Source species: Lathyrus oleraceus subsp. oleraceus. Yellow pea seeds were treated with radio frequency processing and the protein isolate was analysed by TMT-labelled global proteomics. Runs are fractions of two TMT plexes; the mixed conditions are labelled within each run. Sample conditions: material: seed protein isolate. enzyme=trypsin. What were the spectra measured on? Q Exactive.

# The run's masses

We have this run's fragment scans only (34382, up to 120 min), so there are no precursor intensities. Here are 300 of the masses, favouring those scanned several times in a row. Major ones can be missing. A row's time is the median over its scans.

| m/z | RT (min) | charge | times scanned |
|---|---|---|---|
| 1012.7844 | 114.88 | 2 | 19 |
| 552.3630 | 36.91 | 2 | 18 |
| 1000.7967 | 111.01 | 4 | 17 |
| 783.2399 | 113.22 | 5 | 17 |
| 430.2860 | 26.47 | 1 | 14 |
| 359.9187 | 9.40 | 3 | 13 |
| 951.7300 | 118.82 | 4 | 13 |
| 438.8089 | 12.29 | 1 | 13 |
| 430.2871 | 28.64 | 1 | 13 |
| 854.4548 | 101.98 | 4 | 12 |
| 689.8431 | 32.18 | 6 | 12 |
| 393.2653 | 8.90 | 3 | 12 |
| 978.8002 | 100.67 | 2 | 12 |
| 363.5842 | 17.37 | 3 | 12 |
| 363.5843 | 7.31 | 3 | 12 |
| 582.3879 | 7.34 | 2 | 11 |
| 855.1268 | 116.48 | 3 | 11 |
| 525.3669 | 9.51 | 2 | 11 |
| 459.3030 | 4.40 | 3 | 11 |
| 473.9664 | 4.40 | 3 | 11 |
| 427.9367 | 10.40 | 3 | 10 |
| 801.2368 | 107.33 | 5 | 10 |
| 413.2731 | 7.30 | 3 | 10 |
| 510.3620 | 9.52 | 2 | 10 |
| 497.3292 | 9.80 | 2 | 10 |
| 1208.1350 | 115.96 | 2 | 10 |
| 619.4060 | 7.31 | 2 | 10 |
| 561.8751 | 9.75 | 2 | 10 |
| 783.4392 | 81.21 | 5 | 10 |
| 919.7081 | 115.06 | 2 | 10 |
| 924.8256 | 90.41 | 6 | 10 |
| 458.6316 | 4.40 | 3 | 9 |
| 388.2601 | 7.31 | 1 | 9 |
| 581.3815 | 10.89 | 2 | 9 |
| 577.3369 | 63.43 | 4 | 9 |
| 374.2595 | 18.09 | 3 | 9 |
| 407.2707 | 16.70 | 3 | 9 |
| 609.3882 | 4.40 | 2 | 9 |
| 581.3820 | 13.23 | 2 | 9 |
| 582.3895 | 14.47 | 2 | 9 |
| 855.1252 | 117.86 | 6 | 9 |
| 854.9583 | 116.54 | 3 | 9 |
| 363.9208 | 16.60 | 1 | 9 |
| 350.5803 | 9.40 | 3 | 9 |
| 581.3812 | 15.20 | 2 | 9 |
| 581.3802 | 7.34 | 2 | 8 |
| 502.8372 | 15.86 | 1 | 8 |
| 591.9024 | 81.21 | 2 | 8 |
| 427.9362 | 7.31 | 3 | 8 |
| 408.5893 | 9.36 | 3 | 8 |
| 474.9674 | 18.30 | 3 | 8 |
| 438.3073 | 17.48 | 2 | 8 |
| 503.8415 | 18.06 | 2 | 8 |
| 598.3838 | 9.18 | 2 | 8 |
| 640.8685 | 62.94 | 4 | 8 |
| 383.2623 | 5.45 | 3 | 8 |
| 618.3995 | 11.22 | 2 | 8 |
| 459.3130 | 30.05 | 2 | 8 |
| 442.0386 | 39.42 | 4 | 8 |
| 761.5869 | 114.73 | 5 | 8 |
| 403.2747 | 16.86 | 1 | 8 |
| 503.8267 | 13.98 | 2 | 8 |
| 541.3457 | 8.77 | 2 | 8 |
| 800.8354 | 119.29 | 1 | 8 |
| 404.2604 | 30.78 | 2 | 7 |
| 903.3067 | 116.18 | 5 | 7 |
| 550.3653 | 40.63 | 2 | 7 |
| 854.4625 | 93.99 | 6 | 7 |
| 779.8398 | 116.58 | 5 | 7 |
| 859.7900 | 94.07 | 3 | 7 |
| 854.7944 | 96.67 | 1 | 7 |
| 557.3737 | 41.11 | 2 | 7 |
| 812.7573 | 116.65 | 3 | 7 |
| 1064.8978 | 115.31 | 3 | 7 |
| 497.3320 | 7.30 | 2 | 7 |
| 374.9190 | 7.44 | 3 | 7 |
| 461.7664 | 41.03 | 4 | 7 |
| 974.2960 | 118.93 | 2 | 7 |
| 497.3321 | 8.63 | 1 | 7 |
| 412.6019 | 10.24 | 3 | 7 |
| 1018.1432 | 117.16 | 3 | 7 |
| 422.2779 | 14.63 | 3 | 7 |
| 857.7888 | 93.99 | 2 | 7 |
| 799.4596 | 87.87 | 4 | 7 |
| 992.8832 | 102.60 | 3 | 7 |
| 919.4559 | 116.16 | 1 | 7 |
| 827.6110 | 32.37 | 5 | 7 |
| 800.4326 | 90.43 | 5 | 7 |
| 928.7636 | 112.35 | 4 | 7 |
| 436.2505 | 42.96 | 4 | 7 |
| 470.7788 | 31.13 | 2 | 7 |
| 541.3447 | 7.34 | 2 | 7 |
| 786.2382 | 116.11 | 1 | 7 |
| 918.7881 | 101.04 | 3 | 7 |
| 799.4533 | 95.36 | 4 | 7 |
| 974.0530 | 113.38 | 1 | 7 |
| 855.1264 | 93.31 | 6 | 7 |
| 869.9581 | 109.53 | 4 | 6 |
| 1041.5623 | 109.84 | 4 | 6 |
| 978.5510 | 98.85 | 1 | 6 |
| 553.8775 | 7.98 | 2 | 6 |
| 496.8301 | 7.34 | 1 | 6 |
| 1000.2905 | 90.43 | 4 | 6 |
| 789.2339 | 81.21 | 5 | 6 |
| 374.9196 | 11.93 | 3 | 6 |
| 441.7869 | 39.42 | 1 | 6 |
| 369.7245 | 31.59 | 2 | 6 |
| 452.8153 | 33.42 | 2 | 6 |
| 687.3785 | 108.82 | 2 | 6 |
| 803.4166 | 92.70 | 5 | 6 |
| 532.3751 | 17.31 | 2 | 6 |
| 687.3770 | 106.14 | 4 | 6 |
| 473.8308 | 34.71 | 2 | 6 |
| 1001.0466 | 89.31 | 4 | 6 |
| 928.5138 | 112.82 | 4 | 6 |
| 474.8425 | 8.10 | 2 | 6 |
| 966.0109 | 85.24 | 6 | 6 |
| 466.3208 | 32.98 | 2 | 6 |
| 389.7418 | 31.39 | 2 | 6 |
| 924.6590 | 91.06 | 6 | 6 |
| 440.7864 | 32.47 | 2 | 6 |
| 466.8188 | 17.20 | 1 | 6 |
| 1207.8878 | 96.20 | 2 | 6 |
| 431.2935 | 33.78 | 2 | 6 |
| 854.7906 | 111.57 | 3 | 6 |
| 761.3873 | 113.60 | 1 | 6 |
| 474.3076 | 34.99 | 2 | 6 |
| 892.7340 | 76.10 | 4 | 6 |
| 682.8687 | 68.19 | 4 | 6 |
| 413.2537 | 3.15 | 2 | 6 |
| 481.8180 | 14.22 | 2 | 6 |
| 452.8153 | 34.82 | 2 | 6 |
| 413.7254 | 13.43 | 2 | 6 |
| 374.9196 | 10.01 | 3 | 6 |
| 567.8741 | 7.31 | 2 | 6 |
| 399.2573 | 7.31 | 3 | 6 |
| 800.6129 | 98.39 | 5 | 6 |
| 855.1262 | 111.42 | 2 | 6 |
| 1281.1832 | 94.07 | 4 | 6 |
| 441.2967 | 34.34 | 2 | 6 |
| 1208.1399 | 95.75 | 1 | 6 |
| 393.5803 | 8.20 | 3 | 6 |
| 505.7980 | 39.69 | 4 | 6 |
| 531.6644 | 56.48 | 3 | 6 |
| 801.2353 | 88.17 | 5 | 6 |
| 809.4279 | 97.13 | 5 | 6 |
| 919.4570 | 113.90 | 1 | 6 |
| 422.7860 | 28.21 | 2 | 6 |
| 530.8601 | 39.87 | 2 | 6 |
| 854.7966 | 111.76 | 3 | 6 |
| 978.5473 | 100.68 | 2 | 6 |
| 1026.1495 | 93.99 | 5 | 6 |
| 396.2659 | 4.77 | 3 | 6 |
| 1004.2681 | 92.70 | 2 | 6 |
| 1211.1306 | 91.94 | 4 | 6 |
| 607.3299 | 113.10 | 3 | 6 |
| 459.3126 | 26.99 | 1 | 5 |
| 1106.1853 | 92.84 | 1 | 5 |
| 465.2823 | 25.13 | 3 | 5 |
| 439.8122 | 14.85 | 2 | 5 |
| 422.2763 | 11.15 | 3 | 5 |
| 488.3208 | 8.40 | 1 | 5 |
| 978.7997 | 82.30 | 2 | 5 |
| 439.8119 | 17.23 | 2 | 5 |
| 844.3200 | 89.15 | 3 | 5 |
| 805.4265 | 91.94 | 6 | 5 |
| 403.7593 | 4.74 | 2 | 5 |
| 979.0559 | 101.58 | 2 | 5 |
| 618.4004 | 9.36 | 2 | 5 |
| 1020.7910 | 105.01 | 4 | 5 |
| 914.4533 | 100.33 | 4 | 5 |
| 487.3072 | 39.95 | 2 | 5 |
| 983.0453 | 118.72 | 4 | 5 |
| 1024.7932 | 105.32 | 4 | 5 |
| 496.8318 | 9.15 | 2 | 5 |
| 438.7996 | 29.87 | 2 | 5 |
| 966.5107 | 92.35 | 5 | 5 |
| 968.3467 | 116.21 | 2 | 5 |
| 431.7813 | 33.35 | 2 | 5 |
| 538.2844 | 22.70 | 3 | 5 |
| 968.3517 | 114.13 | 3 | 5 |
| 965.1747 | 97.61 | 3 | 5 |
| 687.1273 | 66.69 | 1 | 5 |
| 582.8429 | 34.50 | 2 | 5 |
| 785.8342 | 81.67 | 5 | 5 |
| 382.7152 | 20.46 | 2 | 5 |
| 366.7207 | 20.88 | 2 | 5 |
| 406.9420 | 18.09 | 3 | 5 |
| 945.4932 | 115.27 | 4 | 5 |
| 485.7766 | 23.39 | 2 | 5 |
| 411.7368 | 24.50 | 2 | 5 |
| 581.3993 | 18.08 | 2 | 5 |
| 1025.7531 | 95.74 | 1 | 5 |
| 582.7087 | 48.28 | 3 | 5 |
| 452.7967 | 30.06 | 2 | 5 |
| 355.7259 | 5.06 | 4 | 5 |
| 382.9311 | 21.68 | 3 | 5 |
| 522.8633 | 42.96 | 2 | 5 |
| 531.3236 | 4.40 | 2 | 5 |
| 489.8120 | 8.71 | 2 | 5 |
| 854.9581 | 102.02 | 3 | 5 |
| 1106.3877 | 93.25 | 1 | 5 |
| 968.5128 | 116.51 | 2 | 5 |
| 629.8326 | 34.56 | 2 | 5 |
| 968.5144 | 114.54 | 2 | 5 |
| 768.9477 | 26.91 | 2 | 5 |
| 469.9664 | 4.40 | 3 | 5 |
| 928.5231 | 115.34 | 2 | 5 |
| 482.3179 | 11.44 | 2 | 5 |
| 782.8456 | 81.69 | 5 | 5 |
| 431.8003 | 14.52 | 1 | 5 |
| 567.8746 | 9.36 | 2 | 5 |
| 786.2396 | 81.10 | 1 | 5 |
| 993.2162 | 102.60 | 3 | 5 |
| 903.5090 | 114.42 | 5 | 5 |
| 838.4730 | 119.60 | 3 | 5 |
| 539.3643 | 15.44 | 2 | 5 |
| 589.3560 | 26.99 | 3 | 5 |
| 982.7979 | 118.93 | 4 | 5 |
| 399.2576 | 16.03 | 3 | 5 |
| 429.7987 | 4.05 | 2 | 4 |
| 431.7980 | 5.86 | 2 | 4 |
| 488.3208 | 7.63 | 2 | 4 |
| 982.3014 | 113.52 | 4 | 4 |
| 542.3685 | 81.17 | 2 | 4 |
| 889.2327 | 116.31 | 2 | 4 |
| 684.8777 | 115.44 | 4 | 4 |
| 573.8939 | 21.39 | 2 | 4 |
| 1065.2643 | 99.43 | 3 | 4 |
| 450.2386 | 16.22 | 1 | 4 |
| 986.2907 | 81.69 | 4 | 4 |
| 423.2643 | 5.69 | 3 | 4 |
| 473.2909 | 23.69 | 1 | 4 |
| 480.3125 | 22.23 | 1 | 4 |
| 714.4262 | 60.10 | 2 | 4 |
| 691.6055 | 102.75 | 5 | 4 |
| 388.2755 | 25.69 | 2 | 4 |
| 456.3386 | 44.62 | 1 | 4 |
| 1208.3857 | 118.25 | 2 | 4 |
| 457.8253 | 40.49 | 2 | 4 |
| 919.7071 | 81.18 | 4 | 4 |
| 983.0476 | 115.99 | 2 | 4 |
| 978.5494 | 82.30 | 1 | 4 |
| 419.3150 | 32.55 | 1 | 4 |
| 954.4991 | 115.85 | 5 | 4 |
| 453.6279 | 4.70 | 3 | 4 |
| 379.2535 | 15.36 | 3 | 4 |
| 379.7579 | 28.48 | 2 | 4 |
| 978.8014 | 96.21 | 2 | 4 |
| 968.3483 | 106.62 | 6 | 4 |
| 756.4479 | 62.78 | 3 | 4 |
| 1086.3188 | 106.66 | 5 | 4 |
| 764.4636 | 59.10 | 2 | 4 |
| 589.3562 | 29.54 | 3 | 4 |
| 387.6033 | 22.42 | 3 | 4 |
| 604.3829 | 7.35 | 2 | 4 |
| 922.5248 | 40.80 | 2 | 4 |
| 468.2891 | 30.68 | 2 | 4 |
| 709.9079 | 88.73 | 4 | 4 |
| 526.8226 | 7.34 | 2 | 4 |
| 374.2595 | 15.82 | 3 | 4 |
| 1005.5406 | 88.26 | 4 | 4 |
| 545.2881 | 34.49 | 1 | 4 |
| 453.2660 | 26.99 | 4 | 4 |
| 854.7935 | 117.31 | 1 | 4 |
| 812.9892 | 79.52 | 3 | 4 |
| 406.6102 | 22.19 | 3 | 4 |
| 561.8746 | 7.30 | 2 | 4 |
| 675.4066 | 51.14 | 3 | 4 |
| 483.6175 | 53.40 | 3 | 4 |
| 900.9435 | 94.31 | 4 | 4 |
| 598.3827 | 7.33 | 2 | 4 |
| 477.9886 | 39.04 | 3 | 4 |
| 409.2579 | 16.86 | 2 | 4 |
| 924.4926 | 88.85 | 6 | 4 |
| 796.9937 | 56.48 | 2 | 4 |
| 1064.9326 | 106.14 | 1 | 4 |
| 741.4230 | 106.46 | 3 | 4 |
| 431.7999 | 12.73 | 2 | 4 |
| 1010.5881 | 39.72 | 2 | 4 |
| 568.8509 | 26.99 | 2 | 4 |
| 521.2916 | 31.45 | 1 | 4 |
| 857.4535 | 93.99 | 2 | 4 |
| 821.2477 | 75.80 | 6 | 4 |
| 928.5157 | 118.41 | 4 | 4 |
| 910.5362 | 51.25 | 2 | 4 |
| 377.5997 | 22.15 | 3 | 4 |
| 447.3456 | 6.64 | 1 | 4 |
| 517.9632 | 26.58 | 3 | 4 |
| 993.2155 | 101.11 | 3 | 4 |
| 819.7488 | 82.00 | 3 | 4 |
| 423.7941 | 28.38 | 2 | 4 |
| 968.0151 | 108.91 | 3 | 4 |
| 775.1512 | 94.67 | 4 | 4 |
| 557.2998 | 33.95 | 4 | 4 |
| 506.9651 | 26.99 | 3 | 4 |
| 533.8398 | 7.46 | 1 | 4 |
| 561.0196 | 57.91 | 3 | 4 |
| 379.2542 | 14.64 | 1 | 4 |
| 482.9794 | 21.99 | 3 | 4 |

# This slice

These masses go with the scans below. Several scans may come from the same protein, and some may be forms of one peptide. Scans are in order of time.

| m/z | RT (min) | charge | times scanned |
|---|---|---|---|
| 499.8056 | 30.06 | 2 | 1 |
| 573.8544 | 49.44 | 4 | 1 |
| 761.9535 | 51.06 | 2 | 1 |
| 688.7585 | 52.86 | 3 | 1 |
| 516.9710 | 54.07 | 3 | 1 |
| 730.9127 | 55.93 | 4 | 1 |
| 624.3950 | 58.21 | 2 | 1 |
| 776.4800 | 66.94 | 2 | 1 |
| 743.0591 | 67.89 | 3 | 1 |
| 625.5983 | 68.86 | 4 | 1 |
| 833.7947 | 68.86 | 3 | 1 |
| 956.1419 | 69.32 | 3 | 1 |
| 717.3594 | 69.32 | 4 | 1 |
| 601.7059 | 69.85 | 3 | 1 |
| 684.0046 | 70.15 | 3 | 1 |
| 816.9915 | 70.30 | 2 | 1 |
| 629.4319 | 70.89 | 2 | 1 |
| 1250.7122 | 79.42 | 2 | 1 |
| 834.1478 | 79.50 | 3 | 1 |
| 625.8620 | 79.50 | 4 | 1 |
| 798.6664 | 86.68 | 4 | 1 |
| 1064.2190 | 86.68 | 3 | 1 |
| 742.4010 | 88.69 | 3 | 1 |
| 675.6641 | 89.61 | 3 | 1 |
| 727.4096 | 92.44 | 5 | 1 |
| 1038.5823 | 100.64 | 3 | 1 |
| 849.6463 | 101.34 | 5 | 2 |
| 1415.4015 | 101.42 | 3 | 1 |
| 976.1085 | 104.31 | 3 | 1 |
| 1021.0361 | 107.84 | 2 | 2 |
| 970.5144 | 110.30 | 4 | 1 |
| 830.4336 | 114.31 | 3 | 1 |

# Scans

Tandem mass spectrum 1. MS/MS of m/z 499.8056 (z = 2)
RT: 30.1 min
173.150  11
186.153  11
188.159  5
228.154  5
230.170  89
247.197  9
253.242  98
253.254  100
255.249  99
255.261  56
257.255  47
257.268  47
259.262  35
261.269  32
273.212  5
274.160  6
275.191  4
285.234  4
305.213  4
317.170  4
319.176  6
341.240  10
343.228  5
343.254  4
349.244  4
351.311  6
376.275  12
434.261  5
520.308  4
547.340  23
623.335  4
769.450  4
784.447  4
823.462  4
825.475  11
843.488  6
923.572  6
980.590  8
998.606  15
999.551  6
Peptide: not identified

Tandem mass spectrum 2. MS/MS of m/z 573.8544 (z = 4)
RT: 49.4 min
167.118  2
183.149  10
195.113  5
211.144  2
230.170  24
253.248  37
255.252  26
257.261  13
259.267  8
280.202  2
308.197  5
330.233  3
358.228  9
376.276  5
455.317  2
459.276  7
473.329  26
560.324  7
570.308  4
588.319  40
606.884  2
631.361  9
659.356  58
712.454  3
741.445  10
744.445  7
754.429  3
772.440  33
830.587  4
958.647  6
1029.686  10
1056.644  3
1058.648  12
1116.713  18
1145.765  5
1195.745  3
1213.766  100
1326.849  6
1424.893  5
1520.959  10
Peptide: [+229.1629]-QTEALPPIPSAQK[+229.1629]PK[+229.1629], probability 99%
Source protein: Elongation factor 1-gamma (KIW84_015908, A0A9D5BRZ7)
Peak identities:
376.28  y1
473.33  y2
830.59  y3
958.65  y4
1029.69  y5
1116.71  y6
1213.77  y7
1326.85  y8
712.45  y9^2
1520.96  y10
358.23  b1
459.28  b2
588.32  b3
659.36  b4
772.44  b5
455.32  y2-H2O
1195.75  y7-H2O
570.31  b3-H2O
754.43  b5-H2O
330.23  a1
560.32  a3
631.36  a4
744.45  a5
167.12  int(PP-CO)
183.15  int(LP-CO)
195.11  int(PP)
211.14  int(LP)
308.20  int(LPP)
741.45  int(PSAQK[+229.1629])
230.17  intact tag

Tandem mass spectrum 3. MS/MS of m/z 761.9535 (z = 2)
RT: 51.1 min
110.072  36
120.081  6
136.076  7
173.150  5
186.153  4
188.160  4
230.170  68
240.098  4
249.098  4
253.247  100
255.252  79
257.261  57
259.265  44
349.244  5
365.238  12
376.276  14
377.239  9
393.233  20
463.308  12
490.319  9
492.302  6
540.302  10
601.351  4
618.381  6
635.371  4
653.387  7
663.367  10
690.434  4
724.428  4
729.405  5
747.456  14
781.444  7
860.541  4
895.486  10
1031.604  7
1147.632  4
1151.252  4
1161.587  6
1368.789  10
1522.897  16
Peptide: [+229.1629]-YVGNLGGGLSK[+229.1629], probability 99%
Source protein: YbaK/aminoacyl-tRNA synthetase-associated domain-containing protein (KIW84_053894, A0A9D5AGU5)
Peak identities:
376.28  y1
463.31  y2
690.43  y5
747.46  y6
860.54  y7
1031.60  y9
393.23  b1
492.30  b2
663.37  b4
1147.63  b10
365.24  a1
635.37  a4
1522.90  p
136.08  Imm-Y
230.17  intact tag

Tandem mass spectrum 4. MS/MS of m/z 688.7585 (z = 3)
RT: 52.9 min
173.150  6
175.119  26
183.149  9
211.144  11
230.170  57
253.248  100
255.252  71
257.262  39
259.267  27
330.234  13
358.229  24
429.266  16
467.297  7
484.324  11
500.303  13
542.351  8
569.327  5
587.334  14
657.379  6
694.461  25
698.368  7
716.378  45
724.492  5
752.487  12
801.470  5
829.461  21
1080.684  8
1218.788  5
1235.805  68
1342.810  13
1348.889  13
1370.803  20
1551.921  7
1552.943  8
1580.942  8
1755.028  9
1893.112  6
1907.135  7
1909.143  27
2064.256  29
Peptide: [+229.1629]-QAASEIPSK[+229.1629]PLPLVR, probability 99%
Source protein: Protein transport protein Sec24-like At4g32640 (KIW84_066222, A0A9D4WF72)
Peak identities:
175.12  y1
484.32  y4
694.46  y6
1235.81  y9
1348.89  y10
358.23  b1
429.27  b2
500.30  b3
587.33  b4
716.38  b5
829.46  b6
1370.80  b9
1580.94  b11
467.30  y4-NH3
1218.79  y9-NH3
569.33  b4-H2O
698.37  b5-H2O
330.23  a1
801.47  a6
1342.81  a9
1552.94  a11
2064.26  p
183.15  int(IP-CO)
211.14  int(IP)
542.35  int(PSK[+229.1629])
752.49  int(PSK[+229.1629]PL)
230.17  intact tag

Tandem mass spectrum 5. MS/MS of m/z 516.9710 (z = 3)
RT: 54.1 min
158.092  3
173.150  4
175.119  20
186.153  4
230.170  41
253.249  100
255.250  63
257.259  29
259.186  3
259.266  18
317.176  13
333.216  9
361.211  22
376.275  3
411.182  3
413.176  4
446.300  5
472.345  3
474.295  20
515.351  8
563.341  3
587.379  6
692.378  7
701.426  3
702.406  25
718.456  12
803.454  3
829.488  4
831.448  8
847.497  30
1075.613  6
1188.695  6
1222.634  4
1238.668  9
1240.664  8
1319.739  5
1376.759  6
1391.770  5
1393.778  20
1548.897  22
Peptide: [+229.1629]-MILDEWK[+229.1629]R, probability 99%
Source protein: Elongation factor 1-gamma (KIW84_015908, A0A9D5BRZ7)
Peak identities:
175.12  y1
718.46  y3
847.50  y4
1075.61  y6
1188.70  y7
361.21  b1
474.30  b2
587.38  b3
702.41  b4
831.45  b5
158.09  y1-NH3
515.35  y2-NH3
701.43  y3-NH3
829.49  y4-H2O
333.22  a1
446.30  a2
803.45  a5
1548.90  p
230.17  intact tag

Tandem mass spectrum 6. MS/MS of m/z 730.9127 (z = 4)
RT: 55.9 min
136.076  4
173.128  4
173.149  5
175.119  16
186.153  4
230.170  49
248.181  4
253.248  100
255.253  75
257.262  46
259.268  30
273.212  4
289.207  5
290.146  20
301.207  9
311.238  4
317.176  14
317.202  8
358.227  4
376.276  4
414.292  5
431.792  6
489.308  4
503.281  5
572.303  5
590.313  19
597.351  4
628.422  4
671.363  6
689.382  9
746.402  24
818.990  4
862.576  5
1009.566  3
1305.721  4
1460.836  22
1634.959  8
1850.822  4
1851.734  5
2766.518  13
Peptide: [+229.1629]-SWSVGPVSAWANK[+229.1629]DDEK[+229.1629]K[+229.1629], probability 99%
Source protein: Soyasapogenol B glucuronide galactosyltransferase (KIW84_034061, A0A9D4Y1Q5)
Peak identities:
376.28  y1
862.58  y3
431.79  y3^2
489.31  y4^2
1634.96  y8
317.20  b1
503.28  b2
590.31  b3
689.38  b4
746.40  b5
572.30  b3-H2O
289.21  a1
230.17  intact tag

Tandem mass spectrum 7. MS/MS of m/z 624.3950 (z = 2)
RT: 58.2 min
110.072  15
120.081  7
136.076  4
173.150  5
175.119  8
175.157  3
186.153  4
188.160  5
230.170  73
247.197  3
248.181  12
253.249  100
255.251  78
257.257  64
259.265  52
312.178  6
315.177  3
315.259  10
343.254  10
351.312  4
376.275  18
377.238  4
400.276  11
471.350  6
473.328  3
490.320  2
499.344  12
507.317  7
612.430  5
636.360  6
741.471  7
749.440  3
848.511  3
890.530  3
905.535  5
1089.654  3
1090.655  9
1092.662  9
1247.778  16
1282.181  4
Peptide: [+229.1629]-IGVLEMK[+229.1629], probability 99%
Source protein: Peroxisomal and mitochondrial division factor 2-like (KIW84_020424, A0A9D5B7B8)
Peak identities:
376.28  y1
507.32  y2
636.36  y3
749.44  y4
848.51  y5
905.54  y6
343.25  b1
400.28  b2
499.34  b3
612.43  b4
741.47  b5
315.26  a1
471.35  a3
1247.78  p
230.17  intact tag

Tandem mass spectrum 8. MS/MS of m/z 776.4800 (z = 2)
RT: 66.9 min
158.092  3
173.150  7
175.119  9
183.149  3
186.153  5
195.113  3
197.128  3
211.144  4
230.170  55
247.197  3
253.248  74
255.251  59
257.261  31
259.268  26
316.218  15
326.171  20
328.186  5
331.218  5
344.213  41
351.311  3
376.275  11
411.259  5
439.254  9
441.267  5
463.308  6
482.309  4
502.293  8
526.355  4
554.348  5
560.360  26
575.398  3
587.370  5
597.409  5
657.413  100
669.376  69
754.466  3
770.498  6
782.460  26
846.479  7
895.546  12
Peptide: [+229.1629]-NPLDLLPPSK[+229.1629], probability 99%
Source protein: Elongation factor 1-gamma (KIW84_015908, A0A9D5BRZ7)
Peak identities:
376.28  y1
463.31  y2
560.36  y3
657.41  y4
770.50  y5
344.21  b1
441.27  b2
554.35  b3
669.38  b4
782.46  b5
895.55  b6
316.22  a1
526.36  a3
754.47  a5
183.15  int(PL-CO)
195.11  int(PP)
211.14  int(PL)
326.17  int(PLD)
439.25  int(PLDL)
230.17  intact tag

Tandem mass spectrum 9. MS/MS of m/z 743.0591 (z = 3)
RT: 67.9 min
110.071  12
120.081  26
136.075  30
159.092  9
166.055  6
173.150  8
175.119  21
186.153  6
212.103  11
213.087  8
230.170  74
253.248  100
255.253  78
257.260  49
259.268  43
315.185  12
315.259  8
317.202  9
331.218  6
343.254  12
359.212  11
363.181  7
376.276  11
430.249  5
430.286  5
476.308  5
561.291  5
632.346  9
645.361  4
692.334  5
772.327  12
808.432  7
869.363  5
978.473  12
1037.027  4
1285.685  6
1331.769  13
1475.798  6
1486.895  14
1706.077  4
Peptide: [+229.1629]-EAMMSLK[+229.1629]PELFEGMR, probability 85%
Source protein: Uncharacterized protein (KIW84_070198, A0A9D4VFM4)
Peak identities:
175.12  y1
363.18  y3
978.47  y8
359.21  b1
430.25  b2
561.29  b3
692.33  b4
1475.80  b9
331.22  a1
120.08  Imm-F
230.17  intact tag

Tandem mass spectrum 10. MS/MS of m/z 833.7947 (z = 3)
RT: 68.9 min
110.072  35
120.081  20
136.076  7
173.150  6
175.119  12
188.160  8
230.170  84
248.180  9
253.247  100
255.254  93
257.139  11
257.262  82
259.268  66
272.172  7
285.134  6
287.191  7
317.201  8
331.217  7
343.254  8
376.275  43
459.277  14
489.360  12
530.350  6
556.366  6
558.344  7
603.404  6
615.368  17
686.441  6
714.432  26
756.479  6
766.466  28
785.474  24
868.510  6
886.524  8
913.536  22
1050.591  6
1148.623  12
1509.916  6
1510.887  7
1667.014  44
Peptide: [+229.1629]-TQVGVATFDSTIHFYNLK[+229.1629], probability 99%
Source protein: Protein transport protein Sec24-like At4g32640 (KIW84_066222, A0A9D4WF72)
Peak identities:
376.28  y1
489.36  y2
603.40  y3
766.47  y4
913.54  y5
1050.59  y6
331.22  b1
459.28  b2
558.34  b3
615.37  b4
714.43  b5
785.47  b6
886.52  b7
1148.62  b9
868.51  b7-H2O
530.35  a3
686.44  a5
110.07  Imm-H
120.08  Imm-F
136.08  Imm-Y
230.17  intact tag

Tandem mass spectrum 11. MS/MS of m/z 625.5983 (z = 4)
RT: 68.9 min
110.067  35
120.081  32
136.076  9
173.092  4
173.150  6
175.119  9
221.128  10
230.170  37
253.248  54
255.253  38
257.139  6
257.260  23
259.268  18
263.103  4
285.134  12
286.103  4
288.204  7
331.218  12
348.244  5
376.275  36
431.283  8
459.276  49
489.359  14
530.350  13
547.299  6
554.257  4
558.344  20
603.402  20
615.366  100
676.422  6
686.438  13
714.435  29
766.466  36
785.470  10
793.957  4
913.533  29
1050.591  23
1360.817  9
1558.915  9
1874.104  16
Same neutral mass as scan 10, in a different charge state and at about the same time. The peaks in common include that scan's b5, b6, y1, y2, y3, y4, y5 and y6.
Peptide: [+229.1629]-TQVGVATFDSTIHFYNLK[+229.1629], probability 99%
Source protein: Protein transport protein Sec24-like At4g32640 (KIW84_066222, A0A9D4WF72)
Peak identities:
376.28  y1
489.36  y2
603.40  y3
766.47  y4
913.53  y5
1050.59  y6
331.22  b1
459.28  b2
558.34  b3
615.37  b4
714.44  b5
785.47  b6
431.28  a2
530.35  a3
686.44  a5
173.09  int(AT)
257.14  int(HF-CO)
263.10  int(FD)
285.13  int(HF)
120.08  Imm-F
136.08  Imm-Y
230.17  intact tag

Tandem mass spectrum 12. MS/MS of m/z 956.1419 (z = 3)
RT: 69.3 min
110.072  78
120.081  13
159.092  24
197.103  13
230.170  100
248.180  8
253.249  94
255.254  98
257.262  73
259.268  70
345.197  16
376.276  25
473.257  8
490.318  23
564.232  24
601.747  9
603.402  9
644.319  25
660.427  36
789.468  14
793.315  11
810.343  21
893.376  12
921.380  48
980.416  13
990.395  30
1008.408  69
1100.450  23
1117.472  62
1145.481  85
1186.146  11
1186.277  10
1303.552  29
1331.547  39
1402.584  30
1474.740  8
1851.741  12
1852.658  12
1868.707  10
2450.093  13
Peptide: [+229.1629]-DQGNC[+45.9877]QSHWAFSVAGTIEGLNK[+229.1629], probability 90%
Source protein: Uncharacterized protein (KIW84_071809, A0A9D4VK09)
Peak identities:
376.28  y1
490.32  y2
603.40  y3
660.43  y4
789.47  y5
345.20  b1
473.26  b2
644.32  b4
793.32  b5
921.38  b6
1008.41  b7
1331.55  b9
1402.58  b10
990.40  b7-H2O
564.23  b8-H2O^2
893.38  a6
980.42  a7
1303.55  a9
110.07  Imm-H
120.08  Imm-F
159.09  Imm-W
230.17  intact tag

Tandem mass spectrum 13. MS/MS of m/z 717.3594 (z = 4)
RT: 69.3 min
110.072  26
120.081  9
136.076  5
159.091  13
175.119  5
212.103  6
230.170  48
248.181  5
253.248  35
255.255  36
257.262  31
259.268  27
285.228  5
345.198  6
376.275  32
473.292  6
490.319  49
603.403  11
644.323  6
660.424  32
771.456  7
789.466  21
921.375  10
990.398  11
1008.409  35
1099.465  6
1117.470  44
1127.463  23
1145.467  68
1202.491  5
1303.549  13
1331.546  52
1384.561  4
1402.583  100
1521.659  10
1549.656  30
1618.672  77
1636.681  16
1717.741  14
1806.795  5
Same neutral mass as scan 12, in a different charge state and at about the same time. The peaks in common include that scan's b7, b9, b10, y1, y2, y3, y4 and y5.
Peptide: [+229.1629]-DQGNC[+45.9877]QSHWAFSVAGTIEGLNK[+229.1629], probability 90%
Source protein: Uncharacterized protein (KIW84_071809, A0A9D4VK09)
Peak identities:
376.28  y1
490.32  y2
603.40  y3
660.42  y4
789.47  y5
345.20  b1
644.32  b4
921.38  b6
1008.41  b7
1145.47  b8
1331.55  b9
1402.58  b10
1549.66  b11
1636.68  b12
1806.80  b14
473.29  y2-NH3
771.46  y5-H2O
990.40  b7-H2O
1127.46  b8-H2O
1384.56  b10-H2O
1618.67  b12-H2O
1717.74  b13-H2O
1117.47  a8
1303.55  a9
1521.66  a11
110.07  Imm-H
120.08  Imm-F
159.09  Imm-W
230.17  intact tag

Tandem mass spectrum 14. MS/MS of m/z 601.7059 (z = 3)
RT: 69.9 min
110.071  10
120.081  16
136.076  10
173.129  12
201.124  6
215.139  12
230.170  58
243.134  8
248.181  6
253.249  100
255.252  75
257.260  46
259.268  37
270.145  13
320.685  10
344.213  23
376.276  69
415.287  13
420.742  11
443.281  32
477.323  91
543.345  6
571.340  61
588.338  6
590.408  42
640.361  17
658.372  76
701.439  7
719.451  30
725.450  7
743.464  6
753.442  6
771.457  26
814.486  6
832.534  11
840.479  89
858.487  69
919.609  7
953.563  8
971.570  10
Peptide: [+229.1629]-NVQSLSILEITK[+229.1629], probability 99%
Source protein: Dihydrolipoamide acetyltransferase component of pyruvate dehydrogenase complex (KIW84_040949, A0A9D4X8X3)
Peak identities:
376.28  y1
477.32  y2
590.41  y3
719.45  y4
832.53  y5
344.21  b1
443.28  b2
571.34  b3
658.37  b4
771.46  b5
858.49  b6
971.57  b7
701.44  y4-H2O
640.36  b4-H2O
753.44  b5-H2O
840.48  b6-H2O
953.56  b7-H2O
415.29  a2
543.35  a3
743.46  a5
173.13  int(SL-CO)
201.12  int(SL)
215.14  int(IT)
243.13  int(LE)
230.17  intact tag

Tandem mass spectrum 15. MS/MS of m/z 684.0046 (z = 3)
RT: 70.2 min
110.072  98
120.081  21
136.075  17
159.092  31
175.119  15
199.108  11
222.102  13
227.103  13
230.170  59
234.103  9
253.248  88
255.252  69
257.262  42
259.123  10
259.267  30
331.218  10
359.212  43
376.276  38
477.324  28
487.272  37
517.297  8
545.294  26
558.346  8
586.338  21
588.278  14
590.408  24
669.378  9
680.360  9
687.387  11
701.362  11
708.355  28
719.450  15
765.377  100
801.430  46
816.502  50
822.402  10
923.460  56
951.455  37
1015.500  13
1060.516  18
Peptide: [+229.1629]-EQVTNLC[+45.9877]TNALYSYR, probability 90%
Source protein: Protein transport protein Sec24-like At4g32640 (KIW84_066222, A0A9D4WF72)
Peak identities:
175.12  y1
588.28  y4
701.36  y5
359.21  b1
487.27  b2
586.34  b3
687.39  b4
801.43  b5
669.38  b4-H2O
331.22  a1
558.35  a3
136.08  Imm-Y
230.17  intact tag

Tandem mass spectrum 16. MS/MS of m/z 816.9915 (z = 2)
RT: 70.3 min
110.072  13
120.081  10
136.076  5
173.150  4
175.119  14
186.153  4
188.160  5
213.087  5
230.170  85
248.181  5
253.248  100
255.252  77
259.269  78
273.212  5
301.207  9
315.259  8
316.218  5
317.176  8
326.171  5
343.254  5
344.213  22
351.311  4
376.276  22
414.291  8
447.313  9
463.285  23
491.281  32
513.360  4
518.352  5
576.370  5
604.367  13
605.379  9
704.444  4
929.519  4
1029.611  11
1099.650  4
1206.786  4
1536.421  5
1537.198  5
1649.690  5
Peptide: [+229.1629]-NFIPDLVSAAK[+229.1629], probability 99%
Source protein: Exportin-1 (KIW84_025510, A0A9D4YKR5)
Peak identities:
376.28  y1
447.31  y2
518.35  y3
605.38  y4
704.44  y5
1029.61  y8
344.21  b1
491.28  b2
604.37  b3
929.52  b6
316.22  a1
463.29  a2
576.37  a3
326.17  int(IPD)
120.08  Imm-F
230.17  intact tag

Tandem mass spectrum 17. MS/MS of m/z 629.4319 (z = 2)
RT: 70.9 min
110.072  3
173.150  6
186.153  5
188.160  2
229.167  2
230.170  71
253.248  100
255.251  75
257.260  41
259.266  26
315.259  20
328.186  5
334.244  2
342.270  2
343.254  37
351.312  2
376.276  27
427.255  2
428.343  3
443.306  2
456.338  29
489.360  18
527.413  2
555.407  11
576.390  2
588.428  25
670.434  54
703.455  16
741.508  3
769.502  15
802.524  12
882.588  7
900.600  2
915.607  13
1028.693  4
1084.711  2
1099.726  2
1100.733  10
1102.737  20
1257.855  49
Peptide: [+229.1629]-LLVDVLK[+229.1629], probability 99%
Source protein: Soyasapogenol B glucuronide galactosyltransferase (KIW84_034061, A0A9D4Y1Q5)
Peak identities:
376.28  y1
489.36  y2
588.43  y3
703.46  y4
802.52  y5
915.61  y6
343.25  b1
456.34  b2
555.41  b3
670.43  b4
769.50  b5
882.59  b6
315.26  a1
428.34  a2
527.41  a3
741.51  a5
1257.86  p
328.19  int(LVD)
427.26  int(LVDV)
230.17  intact tag

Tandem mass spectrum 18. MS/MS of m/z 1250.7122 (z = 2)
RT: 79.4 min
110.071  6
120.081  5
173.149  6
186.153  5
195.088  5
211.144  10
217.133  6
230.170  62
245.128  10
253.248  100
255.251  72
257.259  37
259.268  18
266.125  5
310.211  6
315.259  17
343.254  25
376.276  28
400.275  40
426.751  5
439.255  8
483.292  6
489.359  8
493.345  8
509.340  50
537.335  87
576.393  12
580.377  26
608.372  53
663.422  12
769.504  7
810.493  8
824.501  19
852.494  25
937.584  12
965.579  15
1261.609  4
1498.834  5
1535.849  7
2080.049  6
Peptide: [+229.1629]-LGHAPFIPLVEESAFSSLK[+229.1629], probability 99%
Source protein: Elongation factor 1-gamma (KIW84_015908, A0A9D5BRZ7)
Peak identities:
376.28  y1
489.36  y2
576.39  y3
663.42  y4
810.49  y5
1535.85  y12
343.25  b1
400.28  b2
537.34  b3
608.37  b4
852.49  b6
965.58  b7
315.26  a1
509.34  a3
580.38  a4
824.50  a6
937.58  a7
195.09  int(GH)
211.14  int(IP)
217.13  int(PF-CO)
245.13  int(PF)
266.13  int(GHA)
310.21  int(PLV)
439.26  int(PLVE)
110.07  Imm-H
120.08  Imm-F
230.17  intact tag

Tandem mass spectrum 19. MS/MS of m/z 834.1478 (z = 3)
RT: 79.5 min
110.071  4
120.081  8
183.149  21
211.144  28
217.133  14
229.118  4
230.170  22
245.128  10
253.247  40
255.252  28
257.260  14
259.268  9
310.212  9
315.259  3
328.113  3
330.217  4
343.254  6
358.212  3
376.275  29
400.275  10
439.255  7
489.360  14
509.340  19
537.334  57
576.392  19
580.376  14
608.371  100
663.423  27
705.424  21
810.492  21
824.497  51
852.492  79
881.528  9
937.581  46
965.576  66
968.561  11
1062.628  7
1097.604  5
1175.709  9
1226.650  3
The same neutral mass as scan 18, at another charge and at about the same time. Shared peaks include scan 18's b4, b6, b7, y1, y2, y3, y4 and y5.
Peptide: [+229.1629]-LGHAPFIPLVEESAFSSLK[+229.1629], probability 99%
Source protein: Elongation factor 1-gamma (KIW84_015908, A0A9D5BRZ7)
Peak identities:
376.28  y1
489.36  y2
576.39  y3
663.42  y4
810.49  y5
881.53  y6
968.56  y7
1097.60  y8
1226.65  y9
343.25  b1
400.28  b2
537.33  b3
608.37  b4
705.42  b5
852.49  b6
965.58  b7
1062.63  b8
1175.71  b9
315.26  a1
509.34  a3
580.38  a4
824.50  a6
937.58  a7
183.15  int(IP-CO)
211.14  int(IP)
217.13  int(PF-CO)
229.12  int(VE)
245.13  int(PF)
310.21  int(PLV)
358.21  int(PFI)
439.26  int(PLVE)
110.07  Imm-H
120.08  Imm-F
230.17  intact tag

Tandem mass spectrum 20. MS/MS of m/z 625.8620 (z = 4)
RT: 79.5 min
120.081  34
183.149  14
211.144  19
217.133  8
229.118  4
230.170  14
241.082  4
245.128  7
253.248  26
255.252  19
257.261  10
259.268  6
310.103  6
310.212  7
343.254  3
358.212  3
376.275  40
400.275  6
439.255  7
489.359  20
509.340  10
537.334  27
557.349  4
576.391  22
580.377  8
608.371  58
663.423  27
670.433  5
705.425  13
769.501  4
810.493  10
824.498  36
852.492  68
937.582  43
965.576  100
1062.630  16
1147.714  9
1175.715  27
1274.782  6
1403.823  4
The same neutral mass as scan 19, in a different charge state and at about the same time. Recurring here: scan 19's b7, b8, b9, y1, y2, y3, y4 and y5.
Peptide: [+229.1629]-LGHAPFIPLVEESAFSSLK[+229.1629], probability 99%
Source protein: Elongation factor 1-gamma (KIW84_015908, A0A9D5BRZ7)
Peak identities:
376.28  y1
489.36  y2
576.39  y3
663.42  y4
810.49  y5
343.25  b1
400.28  b2
537.33  b3
608.37  b4
705.43  b5
852.49  b6
965.58  b7
1062.63  b8
1175.72  b9
1274.78  b10
1403.82  b11
509.34  a3
580.38  a4
824.50  a6
937.58  a7
1147.71  a9
183.15  int(IP-CO)
211.14  int(IP)
217.13  int(PF-CO)
229.12  int(VE)
245.13  int(PF)
310.21  int(PLV)
358.21  int(PFI)
439.26  int(PLVE)
120.08  Imm-F
230.17  intact tag

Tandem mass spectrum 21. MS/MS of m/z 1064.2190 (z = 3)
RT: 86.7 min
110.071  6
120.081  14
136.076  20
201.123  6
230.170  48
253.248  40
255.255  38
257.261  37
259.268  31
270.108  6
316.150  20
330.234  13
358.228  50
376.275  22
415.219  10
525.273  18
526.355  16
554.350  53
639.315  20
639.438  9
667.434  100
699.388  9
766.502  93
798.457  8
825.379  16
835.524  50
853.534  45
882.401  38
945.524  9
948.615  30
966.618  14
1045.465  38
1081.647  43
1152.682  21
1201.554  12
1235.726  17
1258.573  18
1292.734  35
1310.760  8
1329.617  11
Peptide: [+229.1629]-QPVIVSLDATGLQFYAGGVYGGENC[+45.9877]K[+229.1629], probability 90%
Source protein: Uncharacterized protein (KIW84_071809, A0A9D4VK09)
Peak identities:
376.28  y1
525.27  y2
639.32  y3
825.38  y5
882.40  y6
1045.47  y7
1201.55  y9
1258.57  y10
1329.62  y11
358.23  b1
554.35  b3
667.43  b4
766.50  b5
853.53  b6
966.62  b7
1081.65  b8
1152.68  b9
1310.76  b11
835.52  b6-H2O
948.62  b7-H2O
1235.73  b10-H2O
1292.73  b11-H2O
330.23  a1
526.36  a3
639.44  a4
201.12  int(SL)
316.15  int(SLD)
415.22  int(VSLD)
120.08  Imm-F
136.08  Imm-Y
230.17  intact tag

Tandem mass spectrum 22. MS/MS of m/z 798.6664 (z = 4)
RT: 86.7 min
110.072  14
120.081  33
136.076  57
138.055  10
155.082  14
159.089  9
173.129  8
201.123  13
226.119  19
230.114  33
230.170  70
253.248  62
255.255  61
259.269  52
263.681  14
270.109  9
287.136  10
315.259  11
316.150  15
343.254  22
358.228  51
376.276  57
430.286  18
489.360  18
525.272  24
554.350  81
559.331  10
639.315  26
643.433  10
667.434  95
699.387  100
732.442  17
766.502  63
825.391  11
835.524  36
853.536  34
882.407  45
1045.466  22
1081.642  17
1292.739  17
Peptide: [+229.1629]-QPVIVSLDATGLQFYAGGVYGGENC[+45.9877]K[+229.1629] via the M+1 peak, probability 90%
Source protein: Uncharacterized protein (KIW84_071809, A0A9D4VK09)
Peak identities:
376.28  y1
525.27  y2
639.32  y3
882.41  y6
1045.47  y7
358.23  b1
554.35  b3
667.43  b4
766.50  b5
853.54  b6
1081.64  b8
835.52  b6-H2O
1292.74  b11-H2O
173.13  int(SL-CO)
201.12  int(SL)
230.11  int(ATG)
316.15  int(SLD)
120.08  Imm-F
136.08  Imm-Y
230.17  intact tag

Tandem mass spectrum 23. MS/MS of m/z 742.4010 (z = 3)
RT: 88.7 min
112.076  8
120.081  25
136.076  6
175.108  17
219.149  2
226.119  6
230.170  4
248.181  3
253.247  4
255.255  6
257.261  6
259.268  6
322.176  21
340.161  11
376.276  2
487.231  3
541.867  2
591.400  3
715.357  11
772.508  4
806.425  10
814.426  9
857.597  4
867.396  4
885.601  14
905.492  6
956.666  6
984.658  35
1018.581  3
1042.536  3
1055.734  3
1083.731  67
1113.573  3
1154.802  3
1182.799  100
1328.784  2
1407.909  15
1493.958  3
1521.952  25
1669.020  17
Peptide: [+229.1629]-NFISDVIVQLSGNEASFR, probability 60%
Source protein: Exportin-1 (KIW84_025510, A0A9D4YKR5), if the peptide is right
Peak identities:
867.40  y8
806.43  b5
905.49  b6
1018.58  b7
120.08  Imm-F
230.17  intact tag

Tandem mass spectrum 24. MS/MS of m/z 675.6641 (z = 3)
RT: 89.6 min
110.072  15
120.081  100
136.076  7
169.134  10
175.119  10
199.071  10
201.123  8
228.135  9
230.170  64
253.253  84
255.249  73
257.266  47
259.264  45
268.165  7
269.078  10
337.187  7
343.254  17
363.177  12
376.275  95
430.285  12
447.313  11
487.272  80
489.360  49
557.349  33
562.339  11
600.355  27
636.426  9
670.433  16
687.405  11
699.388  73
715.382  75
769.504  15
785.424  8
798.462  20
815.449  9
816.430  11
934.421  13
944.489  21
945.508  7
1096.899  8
Peptide: [+229.1629]-AADLDTQFC[+45.9877]C[+45.9877]FLK[+229.1629], probability 90%
Source protein: Protein transport protein Sec24-like At4g32640 (KIW84_066222, A0A9D4WF72)
Peak identities:
376.28  y1
489.36  y2
636.43  y3
785.42  y4
934.42  y5
487.27  b3
600.36  b4
715.38  b5
816.43  b6
944.49  b7
120.08  Imm-F
230.17  intact tag

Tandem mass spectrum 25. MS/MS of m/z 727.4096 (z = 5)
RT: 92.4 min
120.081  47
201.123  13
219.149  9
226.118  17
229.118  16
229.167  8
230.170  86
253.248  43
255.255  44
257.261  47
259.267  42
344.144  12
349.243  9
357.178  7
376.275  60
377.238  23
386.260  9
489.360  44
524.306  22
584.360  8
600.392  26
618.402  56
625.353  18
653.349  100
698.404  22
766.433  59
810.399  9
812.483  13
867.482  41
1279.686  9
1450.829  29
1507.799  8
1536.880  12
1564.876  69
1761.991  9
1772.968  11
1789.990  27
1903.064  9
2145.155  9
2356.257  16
Peptide: none found

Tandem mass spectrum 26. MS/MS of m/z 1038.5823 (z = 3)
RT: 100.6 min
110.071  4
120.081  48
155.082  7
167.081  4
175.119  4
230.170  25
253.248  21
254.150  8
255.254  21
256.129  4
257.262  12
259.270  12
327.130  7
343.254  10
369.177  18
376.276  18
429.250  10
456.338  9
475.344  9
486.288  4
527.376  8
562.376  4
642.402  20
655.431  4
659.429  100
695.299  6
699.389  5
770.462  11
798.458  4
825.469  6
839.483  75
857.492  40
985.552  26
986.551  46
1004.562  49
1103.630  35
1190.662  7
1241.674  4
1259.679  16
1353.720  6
Peptide: [+229.1629]-LLADQSFVSSVLASLPGVDPNDPSVK[+229.1629], probability 99%
Source protein: 26S proteasome non-ATPase regulatory subunit 4 homolog (KIW84_024465, A0A9D5B9E2)
Peak identities:
376.28  y1
475.34  y2
562.38  y3
659.43  y4
985.55  y7
1353.72  y11
343.25  b1
456.34  b2
527.38  b3
642.40  b4
770.46  b5
857.49  b6
1004.56  b7
1103.63  b8
1190.66  b9
839.48  b6-H2O
986.55  b7-H2O
1259.68  b10-H2O
155.08  int(PG)
254.15  int(PGV)
327.13  int(DPN)
369.18  int(PGVD)
120.08  Imm-F
230.17  intact tag

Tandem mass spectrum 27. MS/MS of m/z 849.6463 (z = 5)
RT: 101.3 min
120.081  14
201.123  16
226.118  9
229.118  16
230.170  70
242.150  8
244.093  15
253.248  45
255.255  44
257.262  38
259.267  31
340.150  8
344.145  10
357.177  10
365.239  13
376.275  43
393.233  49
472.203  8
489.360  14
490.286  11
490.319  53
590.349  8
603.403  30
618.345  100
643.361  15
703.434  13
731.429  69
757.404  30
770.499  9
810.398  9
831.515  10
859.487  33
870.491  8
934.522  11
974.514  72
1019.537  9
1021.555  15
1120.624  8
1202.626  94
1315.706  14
Peptide: [+229.1629]-LGENNLFGSSPIDQAHVDQWIDFSSLEIDANLLK[+229.1629], probability 60%
Source protein: Elongation factor 1-gamma (KIW84_015908, A0A9D5BRZ7), if the peptide is right
Peak identities:
376.28  y1
489.36  y2
643.36  b4
757.40  b5
870.49  b6
770.50  y5-NH3
120.08  Imm-F
230.17  intact tag

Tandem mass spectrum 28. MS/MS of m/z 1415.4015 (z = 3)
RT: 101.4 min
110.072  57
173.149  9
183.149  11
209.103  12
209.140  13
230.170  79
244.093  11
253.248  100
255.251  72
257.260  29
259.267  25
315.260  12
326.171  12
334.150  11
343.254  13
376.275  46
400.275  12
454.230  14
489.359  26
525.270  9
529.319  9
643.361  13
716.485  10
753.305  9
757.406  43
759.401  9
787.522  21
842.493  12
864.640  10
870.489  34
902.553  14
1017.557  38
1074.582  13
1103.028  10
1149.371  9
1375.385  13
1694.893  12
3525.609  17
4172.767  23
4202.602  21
Peptide: [+229.1629]-LGENNLFGSSPIDQAHVDQWIDFSSLEIDANLLK[+229.1629], probability 90%
Source protein: Elongation factor 1-gamma (KIW84_015908, A0A9D5BRZ7)
Peak identities:
376.28  y1
489.36  y2
716.49  y4
787.52  y5
902.55  y6
343.25  b1
400.28  b2
529.32  b3
643.36  b4
757.41  b5
870.49  b6
1017.56  b7
1074.58  b8
315.26  a1
842.49  a6
326.17  int(PID)
454.23  int(PIDQ)
525.27  int(PIDQA)
110.07  Imm-H
230.17  intact tag

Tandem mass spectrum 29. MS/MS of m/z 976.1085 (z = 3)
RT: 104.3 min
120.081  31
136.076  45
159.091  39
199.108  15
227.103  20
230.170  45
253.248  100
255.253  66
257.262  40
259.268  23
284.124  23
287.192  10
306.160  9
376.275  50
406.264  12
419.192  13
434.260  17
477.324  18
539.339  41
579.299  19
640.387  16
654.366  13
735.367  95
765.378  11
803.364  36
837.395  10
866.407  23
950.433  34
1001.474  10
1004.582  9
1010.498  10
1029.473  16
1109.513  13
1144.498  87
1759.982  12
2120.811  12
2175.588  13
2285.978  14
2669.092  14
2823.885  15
Peptide: [+229.1629]-GFWDMYDPEGYSLWFC[+45.9877]DYK[+229.1629], probability 90%
Source protein: Elongation factor 1-gamma (KIW84_015908, A0A9D5BRZ7)
Peak identities:
376.28  y1
539.34  y2
654.37  y3
803.36  y4
950.43  y5
287.19  b1
434.26  b2
735.37  b4
866.41  b5
1029.47  b6
1144.50  b7
406.26  a2
1001.47  a6
199.11  int(PE-CO)
227.10  int(PE)
284.12  int(PEG)
120.08  Imm-F
136.08  Imm-Y
159.09  Imm-W
230.17  intact tag

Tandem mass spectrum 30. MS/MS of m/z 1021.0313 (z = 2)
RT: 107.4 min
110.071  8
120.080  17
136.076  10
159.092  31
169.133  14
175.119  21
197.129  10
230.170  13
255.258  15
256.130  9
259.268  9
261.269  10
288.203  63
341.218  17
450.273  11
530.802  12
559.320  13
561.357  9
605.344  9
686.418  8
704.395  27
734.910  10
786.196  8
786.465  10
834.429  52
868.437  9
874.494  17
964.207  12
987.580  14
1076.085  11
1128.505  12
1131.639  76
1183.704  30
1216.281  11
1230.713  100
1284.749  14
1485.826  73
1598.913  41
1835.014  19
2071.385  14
Peptide: none found
Several fragments fit a peptide of similar m/z: [+229.1629]-FREGDIIAVPTGIVFWMYNDQDTPVIAVSLTDIR (4+, m/z 1021.04): y1 175.12, y2 288.20, y6 704.40, b5 834.43, y8 874.49, y9 987.58, b8 1131.64, y11 1183.70, y12 1284.75, b12 1485.83, b13 1598.91

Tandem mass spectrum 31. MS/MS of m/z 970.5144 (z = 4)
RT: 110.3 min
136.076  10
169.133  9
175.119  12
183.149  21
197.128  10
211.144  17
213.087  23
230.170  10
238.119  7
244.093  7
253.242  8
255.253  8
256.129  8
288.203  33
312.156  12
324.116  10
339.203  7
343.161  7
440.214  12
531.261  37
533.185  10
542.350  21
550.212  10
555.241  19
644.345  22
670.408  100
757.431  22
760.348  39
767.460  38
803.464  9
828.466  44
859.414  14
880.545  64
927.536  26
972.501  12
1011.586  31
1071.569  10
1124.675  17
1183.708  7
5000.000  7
Peptide: [+229.1629]-ALQQPLMLIVPDVQDVYTPLQTDVIVPLPEC[+45.9877]R, probability 90%
Source protein: Protein transport protein Sec24-like At4g32640 (KIW84_066222, A0A9D4WF72)
Peak identities:
175.12  y1
324.12  y2
550.21  y4
760.35  y6
859.41  y7
972.50  y8
1071.57  y9
542.35  b3
670.41  b4
767.46  b5
880.55  b6
1011.59  b7
1124.68  b8
533.19  y4-NH3
169.13  int(VP-CO)
183.15  int(PL-CO)
197.13  int(VP)
211.14  int(PL)
213.09  int(PD)
244.09  int(QD)
312.16  int(VPD)
339.20  int(QPL)
343.16  int(DVQ)
440.21  int(PDVQ)
555.24  int(PDVQD)
136.08  Imm-Y
230.17  intact tag

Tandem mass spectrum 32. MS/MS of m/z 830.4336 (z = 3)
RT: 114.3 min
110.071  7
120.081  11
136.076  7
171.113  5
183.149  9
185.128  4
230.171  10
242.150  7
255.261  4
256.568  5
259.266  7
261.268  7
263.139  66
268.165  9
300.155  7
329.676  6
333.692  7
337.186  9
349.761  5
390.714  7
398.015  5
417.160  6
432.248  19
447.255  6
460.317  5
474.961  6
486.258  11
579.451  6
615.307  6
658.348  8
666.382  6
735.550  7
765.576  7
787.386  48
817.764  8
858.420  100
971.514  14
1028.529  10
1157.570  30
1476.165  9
Peptide: [+229.1629]-MAPEEALGELLQVPLGC[+45.9877]VTPF, probability 90%
Source protein: YbaK/aminoacyl-tRNA synthetase-associated domain-containing protein (KIW84_053894, A0A9D5AGU5)
Peak identities:
263.14  y2
432.25  b2
658.35  b4
787.39  b5
858.42  b6
971.51  b7
1028.53  b8
1157.57  b9
171.11  int(LG)
185.13  int(AL)
242.15  int(LQ)
268.17  int(PLG)
300.16  int(LGE)
417.16  int(PLGC[+45.9877])
120.08  Imm-F
230.17  intact tag

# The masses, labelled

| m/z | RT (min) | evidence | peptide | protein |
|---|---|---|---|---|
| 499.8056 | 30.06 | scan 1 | unknown | - |
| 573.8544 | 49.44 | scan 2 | [+229.1629]-QTEALPPIPSAQK[+229.1629]PK[+229.1629] | Elongation factor 1-gamma (A0A9D5BRZ7) |
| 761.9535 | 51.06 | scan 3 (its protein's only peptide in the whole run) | [+229.1629]-YVGNLGGGLSK[+229.1629] | YbaK/aminoacyl-tRNA synthetase-associated domain-containing protein (A0A9D5AGU5) (rests on one peptide) |
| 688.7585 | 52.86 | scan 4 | [+229.1629]-QAASEIPSK[+229.1629]PLPLVR | Protein transport protein Sec24-like At4g32640 (A0A9D4WF72) |
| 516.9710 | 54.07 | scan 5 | [+229.1629]-MILDEWK[+229.1629]R | Elongation factor 1-gamma (A0A9D5BRZ7) |
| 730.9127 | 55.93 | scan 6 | [+229.1629]-SWSVGPVSAWANK[+229.1629]DDEK[+229.1629]K[+229.1629] | Soyasapogenol B glucuronide galactosyltransferase (A0A9D4Y1Q5) |
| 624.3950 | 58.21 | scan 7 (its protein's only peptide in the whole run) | [+229.1629]-IGVLEMK[+229.1629] | Peroxisomal and mitochondrial division factor 2-like (A0A9D5B7B8) (rests on one peptide) |
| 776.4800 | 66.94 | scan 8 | [+229.1629]-NPLDLLPPSK[+229.1629] | Elongation factor 1-gamma (A0A9D5BRZ7) |
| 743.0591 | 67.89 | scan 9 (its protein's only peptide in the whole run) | [+229.1629]-EAMMSLK[+229.1629]PELFEGMR | Uncharacterized protein (A0A9D4VFM4) (rests on one peptide) |
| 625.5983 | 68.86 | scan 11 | [+229.1629]-TQVGVATFDSTIHFYNLK[+229.1629] | Protein transport protein Sec24-like At4g32640 (A0A9D4WF72) |
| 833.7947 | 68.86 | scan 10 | [+229.1629]-TQVGVATFDSTIHFYNLK[+229.1629] | Protein transport protein Sec24-like At4g32640 (A0A9D4WF72) |
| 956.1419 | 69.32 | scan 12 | [+229.1629]-DQGNC[+45.9877]QSHWAFSVAGTIEGLNK[+229.1629] | Uncharacterized protein (A0A9D4VK09) |
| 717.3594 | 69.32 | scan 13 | [+229.1629]-DQGNC[+45.9877]QSHWAFSVAGTIEGLNK[+229.1629] | Uncharacterized protein (A0A9D4VK09) |
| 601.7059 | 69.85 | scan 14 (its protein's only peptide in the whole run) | [+229.1629]-NVQSLSILEITK[+229.1629] | Dihydrolipoamide acetyltransferase component of pyruvate dehydrogenase complex (A0A9D4X8X3) (rests on one peptide) |
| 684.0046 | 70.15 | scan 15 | [+229.1629]-EQVTNLC[+45.9877]TNALYSYR | Protein transport protein Sec24-like At4g32640 (A0A9D4WF72) |
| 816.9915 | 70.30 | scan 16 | [+229.1629]-NFIPDLVSAAK[+229.1629] | Exportin-1 (A0A9D4YKR5) |
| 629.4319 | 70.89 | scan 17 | [+229.1629]-LLVDVLK[+229.1629] | Soyasapogenol B glucuronide galactosyltransferase (A0A9D4Y1Q5) |
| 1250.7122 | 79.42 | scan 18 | [+229.1629]-LGHAPFIPLVEESAFSSLK[+229.1629] | Elongation factor 1-gamma (A0A9D5BRZ7) |
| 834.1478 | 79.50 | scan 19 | [+229.1629]-LGHAPFIPLVEESAFSSLK[+229.1629] | Elongation factor 1-gamma (A0A9D5BRZ7) |
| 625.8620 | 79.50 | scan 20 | [+229.1629]-LGHAPFIPLVEESAFSSLK[+229.1629] | Elongation factor 1-gamma (A0A9D5BRZ7) |
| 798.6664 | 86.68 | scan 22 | [+229.1629]-QPVIVSLDATGLQFYAGGVYGGENC[+45.9877]K[+229.1629] via the M+1 peak | Uncharacterized protein (A0A9D4VK09) |
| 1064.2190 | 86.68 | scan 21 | [+229.1629]-QPVIVSLDATGLQFYAGGVYGGENC[+45.9877]K[+229.1629] | Uncharacterized protein (A0A9D4VK09) |
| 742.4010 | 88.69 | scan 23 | [+229.1629]-NFISDVIVQLSGNEASFR (uncertain) | Exportin-1 (A0A9D4YKR5), if the peptide is right |
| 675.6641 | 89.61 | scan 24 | [+229.1629]-AADLDTQFC[+45.9877]C[+45.9877]FLK[+229.1629] | Protein transport protein Sec24-like At4g32640 (A0A9D4WF72) |
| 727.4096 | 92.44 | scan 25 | unknown | - |
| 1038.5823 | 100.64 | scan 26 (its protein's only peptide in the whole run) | [+229.1629]-LLADQSFVSSVLASLPGVDPNDPSVK[+229.1629] | 26S proteasome non-ATPase regulatory subunit 4 homolog (A0A9D5B9E2) (rests on one peptide) |
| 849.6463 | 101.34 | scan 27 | [+229.1629]-LGENNLFGSSPIDQAHVDQWIDFSSLEIDANLLK[+229.1629] (uncertain) | Elongation factor 1-gamma (A0A9D5BRZ7), if the peptide is right |
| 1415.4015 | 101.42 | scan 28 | [+229.1629]-LGENNLFGSSPIDQAHVDQWIDFSSLEIDANLLK[+229.1629] | Elongation factor 1-gamma (A0A9D5BRZ7) |
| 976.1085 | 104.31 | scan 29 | [+229.1629]-GFWDMYDPEGYSLWFC[+45.9877]DYK[+229.1629] | Elongation factor 1-gamma (A0A9D5BRZ7) |
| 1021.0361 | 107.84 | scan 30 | unknown | - |
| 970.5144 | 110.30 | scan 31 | [+229.1629]-ALQQPLMLIVPDVQDVYTPLQTDVIVPLPEC[+45.9877]R | Protein transport protein Sec24-like At4g32640 (A0A9D4WF72) |
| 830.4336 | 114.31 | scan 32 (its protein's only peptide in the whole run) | [+229.1629]-MAPEEALGELLQVPLGC[+45.9877]VTPF | YbaK/aminoacyl-tRNA synthetase-associated domain-containing protein (A0A9D5AGU5) (rests on one peptide) |

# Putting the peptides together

- Scans 2, 5, 8, 18, 19, 20, 28 and 29: 6 peptides of Elongation factor 1-gamma (KIW84_015908, A0A9D5BRZ7). These scans cover residues 77-110, 116-134, 207-221, 258-275 and 291-309 of its 416 residues. Scan 27 may belong here too.
- Scans 3 and 32: 2 peptides of YbaK/aminoacyl-tRNA synthetase-associated domain-containing protein (KIW84_053894, A0A9D5AGU5). These scans cover residues 36-46 and 86-106 of its 321 residues.
- Scans 4, 10, 11, 15, 24 and 31: 5 peptides of Protein transport protein Sec24-like At4g32640 (KIW84_066222, A0A9D4WF72). These scans cover residues 534-551, 553-584 and 831-873 of its 1084 residues.
- Scans 6 and 17: 2 peptides of Soyasapogenol B glucuronide galactosyltransferase (KIW84_034061, A0A9D4Y1Q5). These scans cover residues 244-261 and 404-410 of its 500 residues.
- Scans 12, 13, 21 and 22: 2 peptides of Uncharacterized protein (KIW84_071809, A0A9D4VK09). These scans cover residues 155-176 and 263-288 of its 361 residues.